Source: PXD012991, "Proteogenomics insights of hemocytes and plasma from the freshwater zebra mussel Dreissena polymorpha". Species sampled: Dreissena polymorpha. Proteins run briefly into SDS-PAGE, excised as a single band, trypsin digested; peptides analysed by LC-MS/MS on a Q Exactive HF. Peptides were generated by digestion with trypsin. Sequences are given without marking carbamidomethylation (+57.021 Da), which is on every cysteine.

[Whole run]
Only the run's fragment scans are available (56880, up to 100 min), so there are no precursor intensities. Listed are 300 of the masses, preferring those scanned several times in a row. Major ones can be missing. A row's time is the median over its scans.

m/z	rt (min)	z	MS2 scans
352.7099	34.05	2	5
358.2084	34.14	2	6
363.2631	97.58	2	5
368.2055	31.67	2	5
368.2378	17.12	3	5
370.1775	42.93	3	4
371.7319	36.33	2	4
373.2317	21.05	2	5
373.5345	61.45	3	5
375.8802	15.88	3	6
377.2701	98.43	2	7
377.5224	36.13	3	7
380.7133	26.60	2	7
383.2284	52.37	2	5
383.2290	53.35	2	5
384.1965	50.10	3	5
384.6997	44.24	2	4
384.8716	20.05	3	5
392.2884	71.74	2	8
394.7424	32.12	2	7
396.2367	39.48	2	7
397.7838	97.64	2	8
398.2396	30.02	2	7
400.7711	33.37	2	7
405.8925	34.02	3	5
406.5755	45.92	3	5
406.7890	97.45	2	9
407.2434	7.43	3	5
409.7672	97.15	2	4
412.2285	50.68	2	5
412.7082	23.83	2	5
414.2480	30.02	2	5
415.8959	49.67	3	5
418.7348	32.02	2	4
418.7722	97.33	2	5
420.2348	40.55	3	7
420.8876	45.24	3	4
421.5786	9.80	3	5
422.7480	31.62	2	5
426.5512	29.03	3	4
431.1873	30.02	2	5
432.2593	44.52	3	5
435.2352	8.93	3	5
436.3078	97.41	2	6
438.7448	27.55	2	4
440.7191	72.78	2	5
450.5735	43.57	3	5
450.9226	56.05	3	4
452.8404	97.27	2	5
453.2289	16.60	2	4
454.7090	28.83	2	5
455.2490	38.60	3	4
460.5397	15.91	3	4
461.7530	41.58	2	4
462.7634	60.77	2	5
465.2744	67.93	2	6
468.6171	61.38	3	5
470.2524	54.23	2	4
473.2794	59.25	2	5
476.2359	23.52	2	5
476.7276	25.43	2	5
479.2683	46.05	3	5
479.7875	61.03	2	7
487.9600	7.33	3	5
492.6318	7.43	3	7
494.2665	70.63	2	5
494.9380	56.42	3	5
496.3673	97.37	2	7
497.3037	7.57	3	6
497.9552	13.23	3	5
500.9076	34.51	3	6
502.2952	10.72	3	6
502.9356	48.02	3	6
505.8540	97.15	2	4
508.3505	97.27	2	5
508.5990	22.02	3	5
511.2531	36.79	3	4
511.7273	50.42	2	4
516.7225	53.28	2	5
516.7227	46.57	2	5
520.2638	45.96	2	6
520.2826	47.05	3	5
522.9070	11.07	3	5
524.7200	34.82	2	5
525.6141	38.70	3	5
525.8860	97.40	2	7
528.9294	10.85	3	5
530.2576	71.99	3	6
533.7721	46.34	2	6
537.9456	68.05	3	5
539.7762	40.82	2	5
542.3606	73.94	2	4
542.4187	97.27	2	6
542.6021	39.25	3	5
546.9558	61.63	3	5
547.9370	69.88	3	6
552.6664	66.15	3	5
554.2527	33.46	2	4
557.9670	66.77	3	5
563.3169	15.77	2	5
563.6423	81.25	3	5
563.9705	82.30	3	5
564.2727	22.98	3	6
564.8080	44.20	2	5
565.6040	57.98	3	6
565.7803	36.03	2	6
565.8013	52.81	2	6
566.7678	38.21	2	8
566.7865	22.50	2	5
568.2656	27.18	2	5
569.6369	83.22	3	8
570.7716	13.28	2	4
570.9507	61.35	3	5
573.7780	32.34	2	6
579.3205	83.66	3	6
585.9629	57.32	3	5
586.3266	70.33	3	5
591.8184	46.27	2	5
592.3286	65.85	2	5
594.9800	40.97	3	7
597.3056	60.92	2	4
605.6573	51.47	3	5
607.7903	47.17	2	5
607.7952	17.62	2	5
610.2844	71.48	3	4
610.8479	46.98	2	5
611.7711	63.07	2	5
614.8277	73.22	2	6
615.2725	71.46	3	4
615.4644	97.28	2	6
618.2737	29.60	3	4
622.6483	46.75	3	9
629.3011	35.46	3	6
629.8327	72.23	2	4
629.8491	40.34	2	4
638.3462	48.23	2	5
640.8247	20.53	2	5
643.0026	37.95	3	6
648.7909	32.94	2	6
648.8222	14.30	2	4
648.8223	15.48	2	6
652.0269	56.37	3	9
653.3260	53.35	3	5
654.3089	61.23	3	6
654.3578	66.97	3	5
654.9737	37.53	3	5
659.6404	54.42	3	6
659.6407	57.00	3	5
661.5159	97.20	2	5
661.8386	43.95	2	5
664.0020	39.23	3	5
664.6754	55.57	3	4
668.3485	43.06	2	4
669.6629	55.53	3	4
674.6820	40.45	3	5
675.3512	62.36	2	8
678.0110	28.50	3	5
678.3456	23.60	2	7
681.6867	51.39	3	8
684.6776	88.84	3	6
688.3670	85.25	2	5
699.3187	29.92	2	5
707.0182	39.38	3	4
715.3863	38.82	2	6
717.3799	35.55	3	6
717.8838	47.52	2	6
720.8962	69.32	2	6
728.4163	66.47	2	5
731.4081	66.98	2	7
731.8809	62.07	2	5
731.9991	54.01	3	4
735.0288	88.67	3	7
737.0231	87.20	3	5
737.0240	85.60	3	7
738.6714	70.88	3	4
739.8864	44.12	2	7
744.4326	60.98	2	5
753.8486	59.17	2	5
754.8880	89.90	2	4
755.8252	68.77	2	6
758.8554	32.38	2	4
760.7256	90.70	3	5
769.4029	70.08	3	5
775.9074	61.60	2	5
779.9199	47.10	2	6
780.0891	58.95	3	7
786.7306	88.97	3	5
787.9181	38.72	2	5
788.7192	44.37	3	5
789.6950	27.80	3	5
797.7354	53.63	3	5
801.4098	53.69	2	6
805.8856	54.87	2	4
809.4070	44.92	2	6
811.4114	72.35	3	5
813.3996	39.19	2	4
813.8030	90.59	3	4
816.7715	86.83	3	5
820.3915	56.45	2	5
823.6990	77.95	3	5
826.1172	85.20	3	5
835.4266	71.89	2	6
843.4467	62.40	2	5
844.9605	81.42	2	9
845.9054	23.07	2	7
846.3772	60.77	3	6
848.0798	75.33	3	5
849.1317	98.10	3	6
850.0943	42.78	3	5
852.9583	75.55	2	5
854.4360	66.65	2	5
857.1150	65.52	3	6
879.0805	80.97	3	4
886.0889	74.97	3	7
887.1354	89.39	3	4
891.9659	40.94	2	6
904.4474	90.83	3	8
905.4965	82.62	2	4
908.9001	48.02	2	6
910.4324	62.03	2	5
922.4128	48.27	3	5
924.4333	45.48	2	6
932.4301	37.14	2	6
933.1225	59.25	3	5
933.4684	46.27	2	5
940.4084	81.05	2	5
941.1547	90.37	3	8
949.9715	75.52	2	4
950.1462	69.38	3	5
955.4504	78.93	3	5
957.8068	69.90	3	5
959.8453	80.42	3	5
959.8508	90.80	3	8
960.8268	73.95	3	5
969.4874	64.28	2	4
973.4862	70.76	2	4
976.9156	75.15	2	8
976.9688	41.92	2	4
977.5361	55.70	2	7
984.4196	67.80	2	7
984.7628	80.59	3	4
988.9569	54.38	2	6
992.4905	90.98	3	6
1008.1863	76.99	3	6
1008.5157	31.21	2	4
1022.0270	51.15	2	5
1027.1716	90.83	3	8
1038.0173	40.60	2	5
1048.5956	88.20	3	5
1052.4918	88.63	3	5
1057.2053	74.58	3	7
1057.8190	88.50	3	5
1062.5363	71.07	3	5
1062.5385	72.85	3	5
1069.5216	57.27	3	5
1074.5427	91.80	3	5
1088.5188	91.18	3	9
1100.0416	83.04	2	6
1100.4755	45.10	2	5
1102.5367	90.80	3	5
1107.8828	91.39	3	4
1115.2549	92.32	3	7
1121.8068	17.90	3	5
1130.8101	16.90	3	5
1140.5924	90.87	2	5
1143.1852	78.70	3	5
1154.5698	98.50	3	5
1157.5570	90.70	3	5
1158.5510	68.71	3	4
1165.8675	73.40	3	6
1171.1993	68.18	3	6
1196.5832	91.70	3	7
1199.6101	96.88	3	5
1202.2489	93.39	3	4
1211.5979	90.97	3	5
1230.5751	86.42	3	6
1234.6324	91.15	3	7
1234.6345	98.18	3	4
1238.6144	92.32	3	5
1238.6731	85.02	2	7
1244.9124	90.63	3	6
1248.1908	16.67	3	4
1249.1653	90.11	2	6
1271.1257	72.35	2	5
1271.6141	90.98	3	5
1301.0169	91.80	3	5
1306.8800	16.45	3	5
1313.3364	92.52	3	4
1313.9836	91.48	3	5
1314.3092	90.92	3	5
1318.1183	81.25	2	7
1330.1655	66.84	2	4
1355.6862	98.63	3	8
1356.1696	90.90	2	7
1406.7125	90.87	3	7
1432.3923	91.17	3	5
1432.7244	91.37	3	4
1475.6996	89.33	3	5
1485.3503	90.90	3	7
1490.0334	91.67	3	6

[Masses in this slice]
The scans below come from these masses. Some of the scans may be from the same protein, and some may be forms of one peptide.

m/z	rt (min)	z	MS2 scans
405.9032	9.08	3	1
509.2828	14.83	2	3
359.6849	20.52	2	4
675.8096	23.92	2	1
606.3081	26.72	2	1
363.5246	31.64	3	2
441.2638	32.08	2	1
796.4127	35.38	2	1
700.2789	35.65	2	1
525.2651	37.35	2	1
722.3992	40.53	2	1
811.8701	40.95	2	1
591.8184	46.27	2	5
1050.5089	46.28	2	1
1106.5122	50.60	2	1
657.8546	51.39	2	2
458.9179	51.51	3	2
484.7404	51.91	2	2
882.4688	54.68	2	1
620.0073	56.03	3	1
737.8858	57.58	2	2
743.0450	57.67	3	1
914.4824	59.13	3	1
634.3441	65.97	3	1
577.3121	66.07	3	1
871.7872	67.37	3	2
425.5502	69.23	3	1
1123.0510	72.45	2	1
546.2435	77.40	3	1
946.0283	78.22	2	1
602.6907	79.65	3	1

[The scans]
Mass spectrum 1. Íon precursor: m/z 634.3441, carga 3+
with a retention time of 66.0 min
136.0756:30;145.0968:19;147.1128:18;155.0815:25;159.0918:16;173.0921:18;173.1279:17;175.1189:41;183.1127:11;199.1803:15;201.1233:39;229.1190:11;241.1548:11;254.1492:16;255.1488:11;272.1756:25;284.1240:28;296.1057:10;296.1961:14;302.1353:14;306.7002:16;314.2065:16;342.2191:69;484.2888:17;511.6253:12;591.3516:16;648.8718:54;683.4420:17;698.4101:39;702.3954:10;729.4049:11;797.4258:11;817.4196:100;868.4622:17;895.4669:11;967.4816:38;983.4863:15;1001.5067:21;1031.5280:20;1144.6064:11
Proposed sequence: unknown

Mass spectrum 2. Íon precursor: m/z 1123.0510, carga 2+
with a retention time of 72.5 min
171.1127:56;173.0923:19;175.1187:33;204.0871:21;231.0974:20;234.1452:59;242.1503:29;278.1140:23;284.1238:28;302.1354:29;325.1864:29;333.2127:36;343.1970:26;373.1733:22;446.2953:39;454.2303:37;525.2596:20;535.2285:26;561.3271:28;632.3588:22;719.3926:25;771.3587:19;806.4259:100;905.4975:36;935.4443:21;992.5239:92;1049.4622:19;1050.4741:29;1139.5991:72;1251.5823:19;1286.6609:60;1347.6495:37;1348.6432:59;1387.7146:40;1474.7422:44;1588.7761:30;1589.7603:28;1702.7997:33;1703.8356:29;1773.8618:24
Proposed sequence: AVATEANNSTFFSVSSADLVSK 99%
From: vesicle-fusing ATPase (DPMN_176516, A0A9D4E720)
Peaks accounted for:
234.1452 y2
333.2127 y3
446.2953 y4
561.3271 y5
632.3588 y6
719.3926 y7
806.4259 y8
905.4975 y9
992.5239 y10
1139.5991 y11
1286.6609 y12
1387.7146 y13
1474.7422 y14
1588.7761 y15
1702.7997 y16
1773.8618 y17
171.1127 b2
242.1503 b3
343.1970 b4
771.3587 b8
325.1864 b4-H2O
454.2303 b5-H2O
525.2596 b6-H2O
173.0923 AT internal
231.0974 TE internal
284.1238 ATE-H2O internal
302.1354 ATE internal
373.1733 ATEA internal

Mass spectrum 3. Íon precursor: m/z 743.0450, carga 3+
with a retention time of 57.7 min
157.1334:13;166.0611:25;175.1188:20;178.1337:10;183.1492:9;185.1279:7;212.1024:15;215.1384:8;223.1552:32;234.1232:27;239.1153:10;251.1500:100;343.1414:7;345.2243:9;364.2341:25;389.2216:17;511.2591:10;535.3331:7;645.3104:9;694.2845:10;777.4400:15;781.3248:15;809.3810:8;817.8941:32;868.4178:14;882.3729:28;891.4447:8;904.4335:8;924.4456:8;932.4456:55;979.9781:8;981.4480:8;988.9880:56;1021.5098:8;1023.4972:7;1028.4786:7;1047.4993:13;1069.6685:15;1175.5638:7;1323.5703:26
Proposed sequence: LHLGATPNSLSDEDFRELGR 90%
From: vesicle-fusing ATPase (DPMN_176516, A0A9D4E720)
Peaks accounted for:
175.1188 y1
345.2243 y3
777.4400 y6
389.2216 y6^2+
1021.5098 y8
511.2591 y8^2+
817.8941 y14^2+
868.4178 y15^2+
932.4456 y17^2+
988.9880 y18^2+
251.1500 b2
364.2341 b3
809.3810 y14-NH3^2+
979.9781 y18-H2O^2+
223.1552 a2
212.1024 PN internal

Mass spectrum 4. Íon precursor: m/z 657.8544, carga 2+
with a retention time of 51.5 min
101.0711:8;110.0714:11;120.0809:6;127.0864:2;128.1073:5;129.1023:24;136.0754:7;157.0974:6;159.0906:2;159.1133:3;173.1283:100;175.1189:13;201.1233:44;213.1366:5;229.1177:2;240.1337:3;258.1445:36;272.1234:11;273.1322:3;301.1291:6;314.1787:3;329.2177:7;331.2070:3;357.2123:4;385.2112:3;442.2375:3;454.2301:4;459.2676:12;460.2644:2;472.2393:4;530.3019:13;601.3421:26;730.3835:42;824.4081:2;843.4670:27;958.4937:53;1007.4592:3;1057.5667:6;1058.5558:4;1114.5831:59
Proposed sequence: TVGVDIEAAGAGVR 99%
From: T-complex protein 1 subunit theta (DPMN_046421, A0A9D4I0I3)
Peaks accounted for:
175.1189 y1
331.2070 y3
459.2676 y5
530.3019 y6
601.3421 y7
730.3835 y8
843.4670 y9
958.4937 y10
1057.5667 y11
1114.5831 y12
201.1233 b2
258.1445 b3
357.2123 b4
472.2393 b5
314.1787 y3-NH3
442.2375 y5-NH3
240.1337 b3-H2O
454.2301 b5-H2O
173.1283 a2
329.2177 a4
129.1023 VG-CO internal
157.0974 VG internal
229.1177 DI internal
272.1234 GVD internal

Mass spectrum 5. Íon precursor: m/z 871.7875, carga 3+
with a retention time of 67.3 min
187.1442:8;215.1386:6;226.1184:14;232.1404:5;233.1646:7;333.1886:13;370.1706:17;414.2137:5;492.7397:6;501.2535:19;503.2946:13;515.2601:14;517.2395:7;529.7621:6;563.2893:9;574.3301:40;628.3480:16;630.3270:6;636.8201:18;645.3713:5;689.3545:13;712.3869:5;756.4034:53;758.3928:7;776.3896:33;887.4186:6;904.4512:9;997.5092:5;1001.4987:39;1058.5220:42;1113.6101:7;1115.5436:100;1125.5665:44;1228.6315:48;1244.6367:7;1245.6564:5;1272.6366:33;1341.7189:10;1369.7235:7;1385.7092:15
Proposed sequence: TIYHLQPSGQFIIGGPQSDAGLTGR 99%
From: S-adenosylmethionine synthase (DPMN_024154, A0A9D4RC16)
Peaks accounted for:
232.1404 y2
333.1886 y3
503.2946 y5
574.3301 y6
689.3545 y7
776.3896 y8
904.4512 y9
1001.4987 y10
501.2535 y10^2+
1058.5220 y11
529.7621 y11^2+
1115.5436 y12
1228.6315 y13
1341.7189 y14
215.1386 b2
515.2601 b4
628.3480 b5
756.4034 b6
997.5092 b9
1125.5665 b10
563.2893 b10^2+
1272.6366 b11
636.8201 b11^2+
1385.7092 b12
887.4186 y9-NH3
492.7397 y10-NH3^2+
187.1442 a2
1244.6367 a11
226.1184 QP internal
370.1706 QPSG internal
414.2137 IYH internal
517.2395 PSGQF internal
630.3270 PSGQFI internal

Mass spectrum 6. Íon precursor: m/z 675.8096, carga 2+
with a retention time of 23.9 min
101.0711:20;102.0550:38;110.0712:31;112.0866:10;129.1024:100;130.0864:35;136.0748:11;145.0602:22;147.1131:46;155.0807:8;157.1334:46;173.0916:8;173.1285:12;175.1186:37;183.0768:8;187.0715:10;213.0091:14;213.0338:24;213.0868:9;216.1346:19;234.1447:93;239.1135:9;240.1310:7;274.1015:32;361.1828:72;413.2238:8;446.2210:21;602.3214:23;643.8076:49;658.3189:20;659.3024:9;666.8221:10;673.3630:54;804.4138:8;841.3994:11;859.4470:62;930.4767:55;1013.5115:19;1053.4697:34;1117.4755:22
Proposed sequence: SGEM[+15.9949]AWARPDSK 99%
From: S-adenosylmethionine synthase (DPMN_024154, A0A9D4RC16)
Peaks accounted for:
147.1131 y1
234.1447 y2
446.2210 y4
602.3214 y5
673.3630 y6
859.4470 y7
930.4767 y8
145.0602 b2
274.1015 b3
1117.4755 b10
129.1024 y1-H2O
130.0864 y1-NH3
216.1346 y2-H2O
1013.5115 y9-CH4SO
841.3994 b8-CH4SO
1053.4697 b10-CH4SO
643.8076 p-CH4SO^2+
187.0715 GE internal
213.0868 PD internal
102.0550 imm E
112.0866 imm R-NH3

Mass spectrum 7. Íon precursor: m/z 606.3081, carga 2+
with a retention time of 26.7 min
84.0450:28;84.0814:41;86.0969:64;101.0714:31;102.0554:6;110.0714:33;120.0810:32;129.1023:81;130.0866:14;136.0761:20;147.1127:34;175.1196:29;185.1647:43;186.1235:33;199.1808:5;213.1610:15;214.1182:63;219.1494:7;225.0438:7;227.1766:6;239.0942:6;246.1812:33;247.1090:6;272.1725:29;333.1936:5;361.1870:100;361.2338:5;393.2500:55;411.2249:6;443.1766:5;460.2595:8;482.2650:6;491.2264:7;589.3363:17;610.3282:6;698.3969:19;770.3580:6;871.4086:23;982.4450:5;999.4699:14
Proposed sequence: VLQTCQATYK 99%
From: Exocyst complex component 2 (DPMN_178179, A0A9D4EEP1)
Peaks accounted for:
147.1127 y1
411.2249 y3
482.2650 y4
610.3282 y5
770.3580 y6
871.4086 y7
999.4699 y8
213.1610 b2
129.1023 y1-H2O
130.0866 y1-NH3
982.4450 y8-NH3
491.2264 y8-H2O^2+
185.1647 a2
84.0450 imm Q-NH3
84.0814 imm K-NH3
86.0969 imm L/I
101.0714 imm Q
136.0761 imm Y

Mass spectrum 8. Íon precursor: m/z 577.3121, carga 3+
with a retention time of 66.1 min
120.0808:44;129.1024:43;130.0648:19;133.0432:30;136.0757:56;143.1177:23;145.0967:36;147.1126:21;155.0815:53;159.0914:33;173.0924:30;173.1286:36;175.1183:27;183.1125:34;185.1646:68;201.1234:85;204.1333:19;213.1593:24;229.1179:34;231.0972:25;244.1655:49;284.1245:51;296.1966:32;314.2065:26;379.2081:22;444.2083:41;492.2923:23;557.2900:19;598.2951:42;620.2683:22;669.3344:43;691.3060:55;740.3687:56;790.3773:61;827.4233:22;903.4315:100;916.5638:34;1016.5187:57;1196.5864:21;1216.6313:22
Proposed sequence: ATEVLSLLYAAHQEGK 90%
From: T-complex protein 1 subunit theta (DPMN_046421, A0A9D4I0I3)
Peaks accounted for:
147.1126 y1
204.1333 y2
598.2951 y5
669.3344 y6
740.3687 y7
903.4315 y8
1016.5187 y9
1216.6313 y11
173.0924 b2
129.1024 y1-H2O
444.2083 y4-NH3
155.0815 b2-H2O
284.1245 b3-H2O
145.0967 a2
173.1286 LS-CO internal
183.1125 LS-H2O internal
185.1646 VL-CO internal
201.1234 LS internal
213.1593 VL internal
229.1179 EV internal
231.0972 TE internal
296.1966 LSL-H2O internal
314.2065 LSL internal
136.0757 imm Y

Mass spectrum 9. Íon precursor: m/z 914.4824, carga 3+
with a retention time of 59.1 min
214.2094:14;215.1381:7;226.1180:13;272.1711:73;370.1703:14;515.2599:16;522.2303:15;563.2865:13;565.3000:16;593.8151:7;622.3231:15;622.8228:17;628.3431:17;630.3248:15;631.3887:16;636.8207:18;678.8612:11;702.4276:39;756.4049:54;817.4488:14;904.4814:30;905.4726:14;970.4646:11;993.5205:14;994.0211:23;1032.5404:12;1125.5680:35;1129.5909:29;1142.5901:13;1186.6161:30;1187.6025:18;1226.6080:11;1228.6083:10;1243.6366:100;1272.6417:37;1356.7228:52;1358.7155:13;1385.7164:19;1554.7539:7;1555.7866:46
Against scan 5, the neutral mass is about 128.08 Da heavier. Recurring here: that scan's b4, b5, b6, b10, b10^2+, b11, b11^2+ and b12. Moved by the same mass: scan 5's y5 to 631.3887 (y6 here), y6 to 702.4276 (y7 here), y7 to 817.4488 (y8 here), y8 to 904.4814 (y9 here), y9 to 1032.5404 (y10 here).
Proposed sequence: TIYHLQPSGQFIIGGPQSDAGLTGRK 99%
From: S-adenosylmethionine synthase (DPMN_024154, A0A9D4RC16)
Peaks accounted for:
631.3887 y6
702.4276 y7
817.4488 y8
904.4814 y9
1032.5404 y10
1129.5909 y11
565.3000 y11^2+
1186.6161 y12
593.8151 y12^2+
1243.6366 y13
622.3231 y13^2+
1356.7228 y14
678.8612 y14^2+
993.5205 y20^2+
215.1381 b2
515.2599 b4
628.3431 b5
756.4049 b6
1125.5680 b10
563.2865 b10^2+
1272.6417 b11
636.8207 b11^2+
1385.7164 b12
1226.6080 y13-NH3
226.1180 QP internal
370.1703 QPSG internal
630.3248 PSGQFI internal
622.8228 y13^2+ isotope
994.0211 y20^2+ isotope

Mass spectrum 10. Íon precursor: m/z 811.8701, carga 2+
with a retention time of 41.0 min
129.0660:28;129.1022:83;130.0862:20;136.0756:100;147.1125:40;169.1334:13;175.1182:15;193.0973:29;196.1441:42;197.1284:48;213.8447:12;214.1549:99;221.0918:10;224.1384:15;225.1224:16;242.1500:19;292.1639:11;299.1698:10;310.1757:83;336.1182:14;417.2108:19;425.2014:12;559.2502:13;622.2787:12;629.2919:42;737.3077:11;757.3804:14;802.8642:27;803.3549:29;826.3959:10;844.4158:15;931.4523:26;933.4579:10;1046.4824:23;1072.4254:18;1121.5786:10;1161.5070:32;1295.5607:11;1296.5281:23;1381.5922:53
Proposed sequence: QIGYDDSSKGFDYK 99%
From: S-adenosylmethionine synthase (DPMN_024154, A0A9D4RC16)
Peaks accounted for:
147.1125 y1
310.1757 y2
425.2014 y3
629.2919 y5
757.3804 y6
844.4158 y7
931.4523 y8
1046.4824 y9
1161.5070 y10
1381.5922 y12
242.1500 b2
299.1698 b3
129.1022 y1-H2O
130.0862 y1-NH3
292.1639 y2-H2O
826.3959 y7-H2O
224.1384 b2-H2O
225.1224 b2-NH3
559.2502 b5-H2O
1295.5607 b12-H2O
1296.5281 b12-NH3
214.1549 a2
802.8642 p-H2O^2+
803.3549 p-NH3^2+
193.0973 GY-CO internal
221.0918 GY internal
336.1182 GYD internal
136.0756 imm Y

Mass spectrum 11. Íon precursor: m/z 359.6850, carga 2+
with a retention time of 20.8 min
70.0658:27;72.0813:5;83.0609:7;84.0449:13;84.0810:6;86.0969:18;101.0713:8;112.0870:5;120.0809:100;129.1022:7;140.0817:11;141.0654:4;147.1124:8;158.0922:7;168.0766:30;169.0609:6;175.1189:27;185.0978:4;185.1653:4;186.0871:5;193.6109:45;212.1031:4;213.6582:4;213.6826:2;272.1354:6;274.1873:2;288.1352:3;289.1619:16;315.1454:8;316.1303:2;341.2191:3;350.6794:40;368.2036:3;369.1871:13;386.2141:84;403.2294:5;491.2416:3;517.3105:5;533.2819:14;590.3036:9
Proposed sequence: unidentified

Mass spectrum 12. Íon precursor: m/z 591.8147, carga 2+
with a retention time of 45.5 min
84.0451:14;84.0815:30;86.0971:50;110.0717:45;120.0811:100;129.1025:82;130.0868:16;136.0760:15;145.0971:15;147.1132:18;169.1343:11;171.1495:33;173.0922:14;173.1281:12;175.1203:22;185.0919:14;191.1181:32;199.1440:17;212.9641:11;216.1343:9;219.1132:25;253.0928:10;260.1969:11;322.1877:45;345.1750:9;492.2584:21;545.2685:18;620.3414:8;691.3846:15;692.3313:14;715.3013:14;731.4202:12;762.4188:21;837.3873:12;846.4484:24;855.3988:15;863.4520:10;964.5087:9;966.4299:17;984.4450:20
Proposed sequence: FATTAACTVLK 99%
From: T-complex protein 1 subunit theta (DPMN_046421, A0A9D4I0I3)
Peaks accounted for:
147.1132 y1
260.1969 y2
620.3414 y5
691.3846 y6
762.4188 y7
863.4520 y8
964.5087 y9
219.1132 b2
129.1025 y1-H2O
130.0868 y1-NH3
846.4484 y8-NH3
545.2685 b6-H2O
191.1181 a2
145.0971 AT-CO internal
173.0922 AT internal
345.1750 ATTA internal
84.0815 imm K-NH3
86.0971 imm L/I
120.0811 imm F

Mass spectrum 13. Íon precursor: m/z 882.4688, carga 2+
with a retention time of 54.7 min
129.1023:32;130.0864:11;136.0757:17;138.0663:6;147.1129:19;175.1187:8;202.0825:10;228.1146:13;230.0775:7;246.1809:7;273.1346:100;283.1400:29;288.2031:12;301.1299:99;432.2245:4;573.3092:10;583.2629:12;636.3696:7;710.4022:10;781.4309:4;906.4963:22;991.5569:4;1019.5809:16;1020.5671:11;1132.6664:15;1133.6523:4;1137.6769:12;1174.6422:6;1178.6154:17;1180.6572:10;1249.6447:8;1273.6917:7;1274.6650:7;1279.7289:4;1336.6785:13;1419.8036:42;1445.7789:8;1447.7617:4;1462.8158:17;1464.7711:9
Proposed sequence: SNPANFLLSTNDKTIK as its M+1 isotope 90%
From: Serine/threonine-protein phosphatase 2A 55 kDa regulatory subunit B (DPMN_098392, A0A9D4LEL6)
Peaks accounted for:
147.1129 y1
906.4963 y8
1019.5809 y9
1132.6664 y10
1279.7289 y11
781.4309 y14^2+
202.0825 b2
129.1023 y1-H2O
130.0864 y1-NH3
1447.7617 y13-NH3

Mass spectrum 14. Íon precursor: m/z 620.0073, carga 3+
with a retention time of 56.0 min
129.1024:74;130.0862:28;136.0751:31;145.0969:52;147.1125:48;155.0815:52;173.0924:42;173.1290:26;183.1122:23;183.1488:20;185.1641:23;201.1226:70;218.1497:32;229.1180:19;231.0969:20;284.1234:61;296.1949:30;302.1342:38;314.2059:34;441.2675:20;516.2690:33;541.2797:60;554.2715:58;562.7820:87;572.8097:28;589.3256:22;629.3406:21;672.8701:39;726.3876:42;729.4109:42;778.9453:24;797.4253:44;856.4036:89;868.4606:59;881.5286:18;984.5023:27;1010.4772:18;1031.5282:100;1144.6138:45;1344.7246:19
Against scan 8, this peptide measures about 128.09 Da heavier. Recurring here: that scan's b2 and y1. Shifted by that mass: that scan's y5 to 726.3876 (y6 here), y6 to 797.4253 (y7 here), y7 to 868.4606 (y8 here), y8 to 1031.5282 (y9 here), y9 to 1144.6138 (y10 here).
Proposed sequence: ATEVLSLLYAAHQEGKK 99%
From: T-complex protein 1 subunit theta (DPMN_046421, A0A9D4I0I3)
Peaks accounted for:
147.1125 y1
589.3256 y5
726.3876 y6
797.4253 y7
868.4606 y8
1031.5282 y9
516.2690 y9^2+
1144.6138 y10
572.8097 y10^2+
629.3406 y11^2+
1344.7246 y12
672.8701 y12^2+
729.4109 y13^2+
778.9453 y14^2+
173.0924 b2
302.1342 b3
129.1024 y1-H2O
130.0862 y1-NH3
155.0815 b2-H2O
284.1234 b3-H2O
145.0969 a2
173.1290 LS-CO internal
183.1122 LS-H2O internal
201.1226 LS internal
229.1180 EV internal
231.0969 TE internal
296.1949 LSL-H2O internal
314.2059 LSL internal
136.0751 imm Y

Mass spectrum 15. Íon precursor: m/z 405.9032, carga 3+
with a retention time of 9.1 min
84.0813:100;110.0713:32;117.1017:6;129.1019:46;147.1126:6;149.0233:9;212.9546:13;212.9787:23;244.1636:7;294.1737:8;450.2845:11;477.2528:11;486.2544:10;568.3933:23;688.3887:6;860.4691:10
Proposed sequence: KVQTATHFRK 99%
From: vesicle-fusing ATPase (DPMN_176516, A0A9D4E720)
Peaks accounted for:
147.1126 y1
450.2845 y3
294.1737 y4^2+
688.3887 y5
860.4691 y7
129.1019 y1-H2O
486.2544 y8-NH3^2+
84.0813 imm K-NH3
110.0713 imm H

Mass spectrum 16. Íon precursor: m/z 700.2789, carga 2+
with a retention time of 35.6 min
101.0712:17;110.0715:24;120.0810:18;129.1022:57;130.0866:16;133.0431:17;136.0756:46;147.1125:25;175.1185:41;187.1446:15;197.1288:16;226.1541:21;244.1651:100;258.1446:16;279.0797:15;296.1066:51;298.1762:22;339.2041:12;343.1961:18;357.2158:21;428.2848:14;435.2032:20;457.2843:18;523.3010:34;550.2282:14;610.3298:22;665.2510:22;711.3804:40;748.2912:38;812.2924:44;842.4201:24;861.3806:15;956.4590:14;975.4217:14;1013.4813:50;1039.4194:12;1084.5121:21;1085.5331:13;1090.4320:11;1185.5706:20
Proposed sequence: GSTDNIM[+15.9949]DDMER 90%
From: T-complex protein 1 subunit theta (DPMN_046421, A0A9D4I0I3)
Peaks accounted for:
175.1185 y1
435.2032 y3
550.2282 y4
665.2510 y5
812.2924 y6
1039.4194 y8
748.2912 y6-CH4SO
861.3806 y7-CH4SO
975.4217 y8-CH4SO

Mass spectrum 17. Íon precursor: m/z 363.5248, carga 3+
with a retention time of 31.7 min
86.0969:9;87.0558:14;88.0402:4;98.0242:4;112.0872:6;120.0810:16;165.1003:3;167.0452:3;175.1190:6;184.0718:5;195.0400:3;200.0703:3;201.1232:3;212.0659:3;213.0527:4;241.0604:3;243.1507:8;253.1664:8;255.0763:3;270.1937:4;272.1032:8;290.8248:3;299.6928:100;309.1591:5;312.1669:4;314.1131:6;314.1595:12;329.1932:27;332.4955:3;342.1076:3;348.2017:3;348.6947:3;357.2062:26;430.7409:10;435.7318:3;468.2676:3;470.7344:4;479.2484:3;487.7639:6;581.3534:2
Proposed sequence: NNFDLRPGR 99%
From: S-adenosylmethionine synthase (DPMN_024154, A0A9D4RC16)
Peaks accounted for:
175.1190 y1
329.1932 y3
165.1003 y3^2+
243.1507 y4^2+
299.6928 y5^2+
357.2062 y6^2+
430.7409 y7^2+
487.7639 y8^2+
312.1669 y3-NH3
468.2676 y4-NH3
581.3534 y5-NH3
348.2017 y6-H2O^2+
348.6947 y6-NH3^2+
479.2484 y8-NH3^2+
212.0659 b2-NH3
87.0558 a1
270.1937 LR internal
86.0969 imm L/I
88.0402 imm D
112.0872 imm R-NH3
120.0810 imm F

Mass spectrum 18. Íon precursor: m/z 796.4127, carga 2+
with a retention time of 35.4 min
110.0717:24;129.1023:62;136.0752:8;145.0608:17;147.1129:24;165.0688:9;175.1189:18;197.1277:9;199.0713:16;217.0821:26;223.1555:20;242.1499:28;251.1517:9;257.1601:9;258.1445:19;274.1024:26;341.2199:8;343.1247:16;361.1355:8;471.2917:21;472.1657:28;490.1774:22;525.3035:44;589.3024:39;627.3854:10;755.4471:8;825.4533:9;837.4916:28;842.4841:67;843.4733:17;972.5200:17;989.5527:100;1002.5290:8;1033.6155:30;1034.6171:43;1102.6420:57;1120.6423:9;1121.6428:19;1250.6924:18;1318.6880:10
Proposed sequence: SGESEIFSQRPVQK 90%
From: Exocyst complex component 2 (DPMN_178179, A0A9D4EEP1)
Peaks accounted for:
147.1129 y1
471.2917 y4
755.4471 y6
842.4841 y7
989.5527 y8
1102.6420 y9
145.0608 b2
274.1024 b3
361.1355 b4
490.1774 b5
129.1023 y1-H2O
257.1601 y2-H2O
258.1445 y2-NH3
825.4533 y7-NH3
972.5200 y8-NH3
343.1247 b4-H2O
472.1657 b5-H2O
197.1277 PV internal
199.0713 ES-H2O internal
217.0821 ES internal
Probable co-eluting peptide: AAVVESPVPATPKPAR, 2+, precursor 795.46. Ions: y1 175.1189, b3 242.1499, b4 341.2199, y8 837.4916, y10 1033.6155, y11 1120.6423

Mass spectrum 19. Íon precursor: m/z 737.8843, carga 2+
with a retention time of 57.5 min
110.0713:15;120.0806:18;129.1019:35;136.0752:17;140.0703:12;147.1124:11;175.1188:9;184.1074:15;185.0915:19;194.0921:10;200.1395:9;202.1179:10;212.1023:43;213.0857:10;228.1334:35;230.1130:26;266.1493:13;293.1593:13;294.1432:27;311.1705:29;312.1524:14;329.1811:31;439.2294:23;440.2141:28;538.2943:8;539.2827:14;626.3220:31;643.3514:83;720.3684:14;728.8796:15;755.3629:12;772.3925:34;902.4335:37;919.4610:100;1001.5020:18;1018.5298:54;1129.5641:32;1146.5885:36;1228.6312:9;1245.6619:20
Proposed sequence: QTVQVFEPLRGSN 75%
Peaks accounted for:
643.3514 y6
772.3925 y7
919.4610 y8
1018.5298 y9
1146.5885 y10
1245.6619 y11
230.1130 b2
329.1811 b3
626.3220 y6-NH3
755.3629 y7-NH3
902.4335 y8-NH3
1001.5020 y9-NH3
1129.5641 y10-NH3
1228.6312 y11-NH3
212.1023 b2-H2O
213.0857 b2-NH3
311.1705 b3-H2O
312.1524 b3-NH3
439.2294 b4-H2O
440.2141 b4-NH3
538.2943 b5-H2O
539.2827 b5-NH3
202.1179 a2
728.8796 p-H2O^2+
200.1395 VQ-CO internal
228.1334 VQ internal
120.0806 imm F

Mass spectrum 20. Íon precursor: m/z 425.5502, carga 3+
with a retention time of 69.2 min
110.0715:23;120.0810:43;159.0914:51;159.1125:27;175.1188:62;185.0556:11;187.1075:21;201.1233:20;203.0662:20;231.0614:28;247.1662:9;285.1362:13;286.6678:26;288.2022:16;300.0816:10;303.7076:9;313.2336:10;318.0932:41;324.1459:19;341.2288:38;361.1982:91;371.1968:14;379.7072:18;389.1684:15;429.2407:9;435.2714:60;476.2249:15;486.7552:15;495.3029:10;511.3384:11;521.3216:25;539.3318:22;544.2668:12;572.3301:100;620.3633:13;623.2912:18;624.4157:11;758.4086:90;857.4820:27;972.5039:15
Proposed sequence: unidentified

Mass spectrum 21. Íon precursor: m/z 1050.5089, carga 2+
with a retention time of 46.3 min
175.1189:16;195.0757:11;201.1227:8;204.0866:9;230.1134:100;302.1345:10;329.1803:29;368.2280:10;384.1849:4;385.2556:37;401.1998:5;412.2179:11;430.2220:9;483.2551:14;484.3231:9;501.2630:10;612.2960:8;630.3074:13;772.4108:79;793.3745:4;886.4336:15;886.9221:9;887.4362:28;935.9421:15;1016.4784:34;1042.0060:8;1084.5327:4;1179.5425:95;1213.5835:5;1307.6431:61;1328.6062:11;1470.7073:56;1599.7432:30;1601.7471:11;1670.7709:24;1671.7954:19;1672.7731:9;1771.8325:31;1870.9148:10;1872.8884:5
Proposed sequence: TQVTAEYKYEDGACVPLR 99%
From: S-adenosylmethionine synthase (DPMN_024154, A0A9D4RC16)
Peaks accounted for:
175.1189 y1
385.2556 y3
484.3231 y4
772.4108 y7
887.4362 y8
1016.4784 y9
1179.5425 y10
1307.6431 y11
1470.7073 y12
1599.7432 y13
1670.7709 y14
1771.8325 y15
886.4336 y15^2+
1870.9148 y16
935.9421 y16^2+
230.1134 b2
329.1803 b3
430.2220 b4
501.2630 b5
630.3074 b6
793.3745 b7
1084.5327 b9
1213.5835 b10
1328.6062 b11
368.2280 y3-NH3
412.2179 b4-H2O
483.2551 b5-H2O
612.2960 b6-H2O
1042.0060 p-NH3^2+
201.1227 VT internal
302.1345 TAE internal
401.1998 VTAE internal

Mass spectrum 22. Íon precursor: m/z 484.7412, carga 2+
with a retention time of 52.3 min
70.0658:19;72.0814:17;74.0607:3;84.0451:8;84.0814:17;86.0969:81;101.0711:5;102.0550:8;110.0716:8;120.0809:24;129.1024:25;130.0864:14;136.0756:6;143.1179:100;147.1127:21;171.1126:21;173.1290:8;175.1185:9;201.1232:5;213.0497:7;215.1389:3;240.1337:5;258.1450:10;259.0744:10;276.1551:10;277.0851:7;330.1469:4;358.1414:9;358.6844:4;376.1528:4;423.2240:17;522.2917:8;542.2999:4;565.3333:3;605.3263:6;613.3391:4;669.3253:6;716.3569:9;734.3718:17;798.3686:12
Proposed sequence: GLEM[+15.9949]VFEK 99%
From: Uncharacterized protein (DPMN_062233, A0A9D4C997)
Peaks accounted for:
147.1127 y1
276.1551 y2
423.2240 y3
522.2917 y4
669.3253 y5
798.3686 y6
171.1126 b2
129.1024 y1-H2O
130.0864 y1-NH3
258.1450 y2-H2O
605.3263 y5-CH4SO
734.3718 y6-CH4SO
143.1179 a2
259.0744 EM[+15.9949]-H2O internal
277.0851 EM[+15.9949] internal
358.1414 EM[+15.9949]V-H2O internal
376.1528 EM[+15.9949]V internal
72.0814 imm V
84.0451 imm E-H2O
84.0814 imm K-NH3
86.0969 imm L/I
102.0550 imm E
120.0809 imm F

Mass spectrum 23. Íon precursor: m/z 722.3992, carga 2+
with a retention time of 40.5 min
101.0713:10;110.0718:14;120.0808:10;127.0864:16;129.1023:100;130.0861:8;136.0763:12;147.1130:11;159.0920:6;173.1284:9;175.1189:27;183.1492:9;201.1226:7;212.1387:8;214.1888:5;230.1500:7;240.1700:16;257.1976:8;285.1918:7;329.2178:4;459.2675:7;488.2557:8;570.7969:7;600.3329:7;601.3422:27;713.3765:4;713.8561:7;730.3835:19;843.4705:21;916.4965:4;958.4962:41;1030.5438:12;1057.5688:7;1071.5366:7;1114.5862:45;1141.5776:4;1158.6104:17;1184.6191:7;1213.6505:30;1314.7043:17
Proposed sequence: KTVGVDIEAAGAGVR as its M+1 isotope 99%
From: T-complex protein 1 subunit theta (DPMN_046421, A0A9D4I0I3)
Peaks accounted for:
175.1189 y1
459.2675 y5
601.3422 y7
730.3835 y8
843.4705 y9
958.4962 y10
1057.5688 y11
1114.5862 y12
1213.6505 y13
1314.7043 y14
230.1500 b2
329.2178 b3
600.3329 b6
212.1387 b2-H2O
173.1284 TV-CO internal
201.1226 TV internal

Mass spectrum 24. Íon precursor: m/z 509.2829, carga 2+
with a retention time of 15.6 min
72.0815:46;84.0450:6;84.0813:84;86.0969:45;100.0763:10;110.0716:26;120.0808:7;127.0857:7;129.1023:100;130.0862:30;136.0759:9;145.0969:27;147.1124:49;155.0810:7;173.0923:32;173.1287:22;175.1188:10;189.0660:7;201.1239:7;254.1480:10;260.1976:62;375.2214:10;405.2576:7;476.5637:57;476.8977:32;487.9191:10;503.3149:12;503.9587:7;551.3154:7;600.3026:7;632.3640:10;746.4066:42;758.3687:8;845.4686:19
Proposed sequence: ATVNEKDLK 99%
From: vesicle-fusing ATPase (DPMN_176516, A0A9D4E720)
Peaks accounted for:
147.1124 y1
260.1976 y2
375.2214 y3
503.3149 y4
632.3640 y5
746.4066 y6
845.4686 y7
173.0923 b2
758.3687 b7
129.1023 y1-H2O
130.0862 y1-NH3
155.0810 b2-H2O
254.1480 b3-H2O
145.0969 a2
173.1287 TV-CO internal
201.1239 TV internal
72.0815 imm V
84.0450 imm E-H2O
84.0813 imm K-NH3
86.0969 imm L/I

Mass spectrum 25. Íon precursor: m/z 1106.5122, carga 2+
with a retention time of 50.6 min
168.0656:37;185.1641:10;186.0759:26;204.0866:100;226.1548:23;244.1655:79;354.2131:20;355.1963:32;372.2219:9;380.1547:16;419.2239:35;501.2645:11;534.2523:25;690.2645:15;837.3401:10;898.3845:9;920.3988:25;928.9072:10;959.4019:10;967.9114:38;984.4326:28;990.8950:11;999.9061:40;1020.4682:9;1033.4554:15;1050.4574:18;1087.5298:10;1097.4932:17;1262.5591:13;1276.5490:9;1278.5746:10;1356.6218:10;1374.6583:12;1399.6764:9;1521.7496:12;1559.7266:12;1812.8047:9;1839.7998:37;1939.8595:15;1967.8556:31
Proposed sequence: TACYGHFGRPEFTWEQPK as its M+1 isotope 90%
From: S-adenosylmethionine synthase (DPMN_024154, A0A9D4RC16)
Peaks accounted for:
244.1655 y2
372.2219 y3
501.2645 y4
1374.6583 y11
1521.7496 y12
690.2645 b6
837.3401 b7
1050.4574 b9
1276.5490 b11
1839.7998 b15
920.3988 b15^2+
1967.8556 b16
984.4326 b16^2+
226.1548 y2-H2O
354.2131 y3-H2O
355.1963 y3-NH3
1939.8595 a16
1097.4932 p-NH3^2+

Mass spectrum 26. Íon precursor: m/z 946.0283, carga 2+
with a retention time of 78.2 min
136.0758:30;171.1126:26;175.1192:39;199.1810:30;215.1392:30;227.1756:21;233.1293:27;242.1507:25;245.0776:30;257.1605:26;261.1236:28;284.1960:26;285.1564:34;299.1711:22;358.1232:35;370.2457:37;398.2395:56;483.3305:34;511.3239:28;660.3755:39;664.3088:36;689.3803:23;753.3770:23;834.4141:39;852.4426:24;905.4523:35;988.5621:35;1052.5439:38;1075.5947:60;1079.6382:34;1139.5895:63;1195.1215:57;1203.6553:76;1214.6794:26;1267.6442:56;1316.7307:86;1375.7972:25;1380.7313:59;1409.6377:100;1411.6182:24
Proposed sequence: ILGAGVLQSSLVQGM[+15.9949]VFR 99%
From: T-complex protein 1 subunit theta (DPMN_046421, A0A9D4I0I3)
Peaks accounted for:
175.1192 y1
753.3770 y6
852.4426 y7
1139.5895 y10
1267.6442 y11
1380.7313 y12
227.1756 b2
284.1960 b3
511.3239 b6
988.5621 y9-CH4SO
1075.5947 y10-CH4SO
1203.6553 y11-CH4SO
1316.7307 y12-CH4SO
199.1810 a2
483.3305 a6
242.1507 LGA internal
285.1564 VQG internal
299.1711 LGAG internal
398.2395 GVLQ internal

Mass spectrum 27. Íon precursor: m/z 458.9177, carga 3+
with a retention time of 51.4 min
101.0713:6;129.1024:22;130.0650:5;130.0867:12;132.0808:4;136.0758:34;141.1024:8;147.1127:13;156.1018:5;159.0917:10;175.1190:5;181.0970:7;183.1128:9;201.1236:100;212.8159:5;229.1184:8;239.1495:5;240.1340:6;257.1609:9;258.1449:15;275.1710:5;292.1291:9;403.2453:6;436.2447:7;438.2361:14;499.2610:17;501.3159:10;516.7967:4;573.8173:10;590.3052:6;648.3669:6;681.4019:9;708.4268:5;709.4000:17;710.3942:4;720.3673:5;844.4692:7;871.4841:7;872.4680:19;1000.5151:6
Proposed sequence: DLNLRDPIYQK 99%
From: S-adenosylmethionine synthase (DPMN_024154, A0A9D4RC16)
Peaks accounted for:
147.1127 y1
275.1710 y2
438.2361 y3
648.3669 y5
516.7967 y8^2+
573.8173 y9^2+
229.1184 b2
129.1024 y1-H2O
130.0867 y1-NH3
257.1609 y2-H2O
258.1449 y2-NH3
201.1236 a2
292.1291 YQ internal
499.2610 NLRD internal
101.0713 imm Q
136.0758 imm Y

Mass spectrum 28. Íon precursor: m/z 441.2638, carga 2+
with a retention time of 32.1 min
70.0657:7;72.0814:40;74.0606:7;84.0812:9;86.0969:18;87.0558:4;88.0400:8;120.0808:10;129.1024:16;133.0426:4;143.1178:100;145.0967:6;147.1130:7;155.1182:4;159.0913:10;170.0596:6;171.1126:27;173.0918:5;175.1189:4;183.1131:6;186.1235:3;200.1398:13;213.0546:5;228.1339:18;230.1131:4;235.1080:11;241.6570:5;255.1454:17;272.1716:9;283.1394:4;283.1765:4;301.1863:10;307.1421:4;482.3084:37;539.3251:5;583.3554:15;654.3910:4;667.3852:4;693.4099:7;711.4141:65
Proposed sequence: AVGATPLPR 99%
From: T-complex protein 1 subunit theta (DPMN_046421, A0A9D4I0I3)
Peaks accounted for:
175.1189 y1
272.1716 y2
482.3084 y4
241.6570 y4^2+
583.3554 y5
654.3910 y6
711.4141 y7
171.1126 b2
228.1339 b3
255.1454 y2-NH3
283.1765 y5-H2O^2+
693.4099 y7-H2O
143.1178 a2
200.1398 a3
145.0967 AT-CO internal
173.0918 AT internal
230.1131 GAT internal
70.0657 imm P
72.0814 imm V
74.0606 imm T
86.0969 imm L/I

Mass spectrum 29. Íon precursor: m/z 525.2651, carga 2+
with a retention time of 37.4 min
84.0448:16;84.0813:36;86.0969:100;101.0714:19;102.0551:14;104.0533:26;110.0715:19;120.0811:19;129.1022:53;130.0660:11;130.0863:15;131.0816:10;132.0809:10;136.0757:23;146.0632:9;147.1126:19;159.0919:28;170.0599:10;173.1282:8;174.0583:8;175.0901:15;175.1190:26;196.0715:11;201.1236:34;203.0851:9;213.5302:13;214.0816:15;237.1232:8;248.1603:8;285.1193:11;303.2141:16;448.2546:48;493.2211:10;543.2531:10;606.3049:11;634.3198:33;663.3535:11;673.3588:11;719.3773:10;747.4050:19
Proposed sequence: GSSALGEPGFK 90%
From: Exocyst complex component 2 (DPMN_178179, A0A9D4EEP1)
Peaks accounted for:
147.1126 y1
448.2546 y4
634.3198 y6
747.4050 y7
129.1022 y1-H2O
130.0863 y1-NH3
214.0816 b3-H2O
285.1193 b4-H2O
84.0448 imm E-H2O
84.0813 imm K-NH3
86.0969 imm L/I
102.0551 imm E
120.0811 imm F

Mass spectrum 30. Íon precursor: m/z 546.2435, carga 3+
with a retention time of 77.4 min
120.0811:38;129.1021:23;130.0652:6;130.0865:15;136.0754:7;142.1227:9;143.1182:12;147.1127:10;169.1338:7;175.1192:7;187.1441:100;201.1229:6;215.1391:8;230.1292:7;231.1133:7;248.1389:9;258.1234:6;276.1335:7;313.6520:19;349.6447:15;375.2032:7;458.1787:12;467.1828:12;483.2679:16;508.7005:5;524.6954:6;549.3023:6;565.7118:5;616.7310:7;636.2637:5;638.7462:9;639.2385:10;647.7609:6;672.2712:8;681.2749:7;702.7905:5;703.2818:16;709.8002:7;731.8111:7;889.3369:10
Proposed sequence: no reliable match

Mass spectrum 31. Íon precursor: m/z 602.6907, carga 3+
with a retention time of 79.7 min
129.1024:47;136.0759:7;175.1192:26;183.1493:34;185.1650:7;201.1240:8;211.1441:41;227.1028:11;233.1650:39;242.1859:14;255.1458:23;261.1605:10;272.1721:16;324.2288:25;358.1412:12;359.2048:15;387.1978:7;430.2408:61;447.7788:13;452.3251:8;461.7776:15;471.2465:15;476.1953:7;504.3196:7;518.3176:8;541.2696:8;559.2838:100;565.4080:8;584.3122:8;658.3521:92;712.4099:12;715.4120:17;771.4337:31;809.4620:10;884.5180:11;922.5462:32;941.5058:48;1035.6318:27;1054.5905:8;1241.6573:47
Proposed sequence: IPLLKPMELLVEASPR 99%
From: Serine/threonine-protein phosphatase 2A 55 kDa regulatory subunit B (DPMN_098392, A0A9D4LEL6)
Peaks accounted for:
175.1192 y1
272.1721 y2
359.2048 y3
430.2408 y4
559.2838 y5
658.3521 y6
771.4337 y7
884.5180 y8
1241.6573 y11
211.1441 b2
324.2288 b3
565.4080 b5
922.5462 b8
461.7776 b8^2+
1035.6318 b9
518.3176 b9^2+
255.1458 y2-NH3
541.2696 y5-H2O
183.1493 a2
242.1859 LK internal
358.1412 PME internal
452.3251 PLLK internal
584.3122 PMELL internal

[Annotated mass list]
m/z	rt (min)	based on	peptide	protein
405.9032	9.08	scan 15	KVQTATHFRK	vesicle-fusing ATPase (A0A9D4E720)
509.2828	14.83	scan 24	ATVNEKDLK	vesicle-fusing ATPase (A0A9D4E720)
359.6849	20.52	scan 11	unknown	-
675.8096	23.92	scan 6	SGEM[+15.9949]AWARPDSK	S-adenosylmethionine synthase (A0A9D4RC16)
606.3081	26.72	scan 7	VLQTCQATYK	Exocyst complex component 2 (A0A9D4EEP1)
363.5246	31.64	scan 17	NNFDLRPGR	S-adenosylmethionine synthase (A0A9D4RC16)
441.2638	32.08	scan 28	AVGATPLPR	T-complex protein 1 subunit theta (A0A9D4I0I3)
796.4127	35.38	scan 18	SGESEIFSQRPVQK	Exocyst complex component 2 (A0A9D4EEP1)
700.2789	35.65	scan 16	GSTDNIM[+15.9949]DDMER	T-complex protein 1 subunit theta (A0A9D4I0I3)
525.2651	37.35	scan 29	GSSALGEPGFK	Exocyst complex component 2 (A0A9D4EEP1)
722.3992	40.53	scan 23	KTVGVDIEAAGAGVR as its M+1 isotope	T-complex protein 1 subunit theta (A0A9D4I0I3)
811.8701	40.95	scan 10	QIGYDDSSKGFDYK	S-adenosylmethionine synthase (A0A9D4RC16)
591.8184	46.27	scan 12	FATTAACTVLK	T-complex protein 1 subunit theta (A0A9D4I0I3)
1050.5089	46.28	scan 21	TQVTAEYKYEDGACVPLR	S-adenosylmethionine synthase (A0A9D4RC16)
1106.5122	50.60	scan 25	TACYGHFGRPEFTWEQPK as its M+1 isotope	S-adenosylmethionine synthase (A0A9D4RC16)
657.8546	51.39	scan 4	TVGVDIEAAGAGVR	T-complex protein 1 subunit theta (A0A9D4I0I3)
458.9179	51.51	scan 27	DLNLRDPIYQK	S-adenosylmethionine synthase (A0A9D4RC16)
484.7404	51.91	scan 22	GLEM[+15.9949]VFEK	Uncharacterized protein (A0A9D4C997)
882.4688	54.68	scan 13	SNPANFLLSTNDKTIK as its M+1 isotope	Serine/threonine-protein phosphatase 2A 55 kDa regulatory subunit B (A0A9D4LEL6)
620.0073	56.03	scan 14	ATEVLSLLYAAHQEGKK	T-complex protein 1 subunit theta (A0A9D4I0I3)
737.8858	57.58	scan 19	QTVQVFEPLRGSN (uncertain)	-
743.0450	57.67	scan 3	LHLGATPNSLSDEDFRELGR	vesicle-fusing ATPase (A0A9D4E720)
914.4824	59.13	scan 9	TIYHLQPSGQFIIGGPQSDAGLTGRK	S-adenosylmethionine synthase (A0A9D4RC16)
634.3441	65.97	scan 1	unknown	-
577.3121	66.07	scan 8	ATEVLSLLYAAHQEGK	T-complex protein 1 subunit theta (A0A9D4I0I3)
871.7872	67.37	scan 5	TIYHLQPSGQFIIGGPQSDAGLTGR	S-adenosylmethionine synthase (A0A9D4RC16)
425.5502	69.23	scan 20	unknown	-
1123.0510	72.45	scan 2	AVATEANNSTFFSVSSADLVSK	vesicle-fusing ATPase (A0A9D4E720)
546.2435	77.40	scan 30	unknown	-
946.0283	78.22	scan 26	ILGAGVLQSSLVQGM[+15.9949]VFR	T-complex protein 1 subunit theta (A0A9D4I0I3)
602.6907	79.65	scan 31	IPLLKPMELLVEASPR	Serine/threonine-protein phosphatase 2A 55 kDa regulatory subunit B (A0A9D4LEL6)

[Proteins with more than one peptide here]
- Scans 2, 3, 15 and 24: 4 peptides of vesicle-fusing ATPase (DPMN_176516, A0A9D4E720). These scans cover residues 180-201, 306-325, 349-358 and 417-425 of its 438 residues.
- Scans 4, 8, 12, 14, 16, 23, 26 and 28: 8 peptides of T-complex protein 1 subunit theta (DPMN_046421, A0A9D4I0I3). These scans cover residues 153-170, 273-281, 325-336, 406-436 and 456-466 of its 492 residues.
- Scans 5, 6, 9, 10, 17, 21, 25 and 27: 8 peptides of S-adenosylmethionine synthase (DPMN_024154, A0A9D4RC16). These scans cover residues 109-122, 190-219, 260-285, 371-379 and 383-411 of its 415 residues.
- Scans 7, 18 and 29: 3 peptides of Exocyst complex component 2 (DPMN_178179, A0A9D4EEP1). These scans cover residues 259-269, 468-481 and 577-586 of its 753 residues.
- Scans 13 and 31: 2 peptides of Serine/threonine-protein phosphatase 2A 55 kDa regulatory subunit B (DPMN_098392, A0A9D4LEL6). These scans cover residues 148-163 and 197-212 of its 489 residues.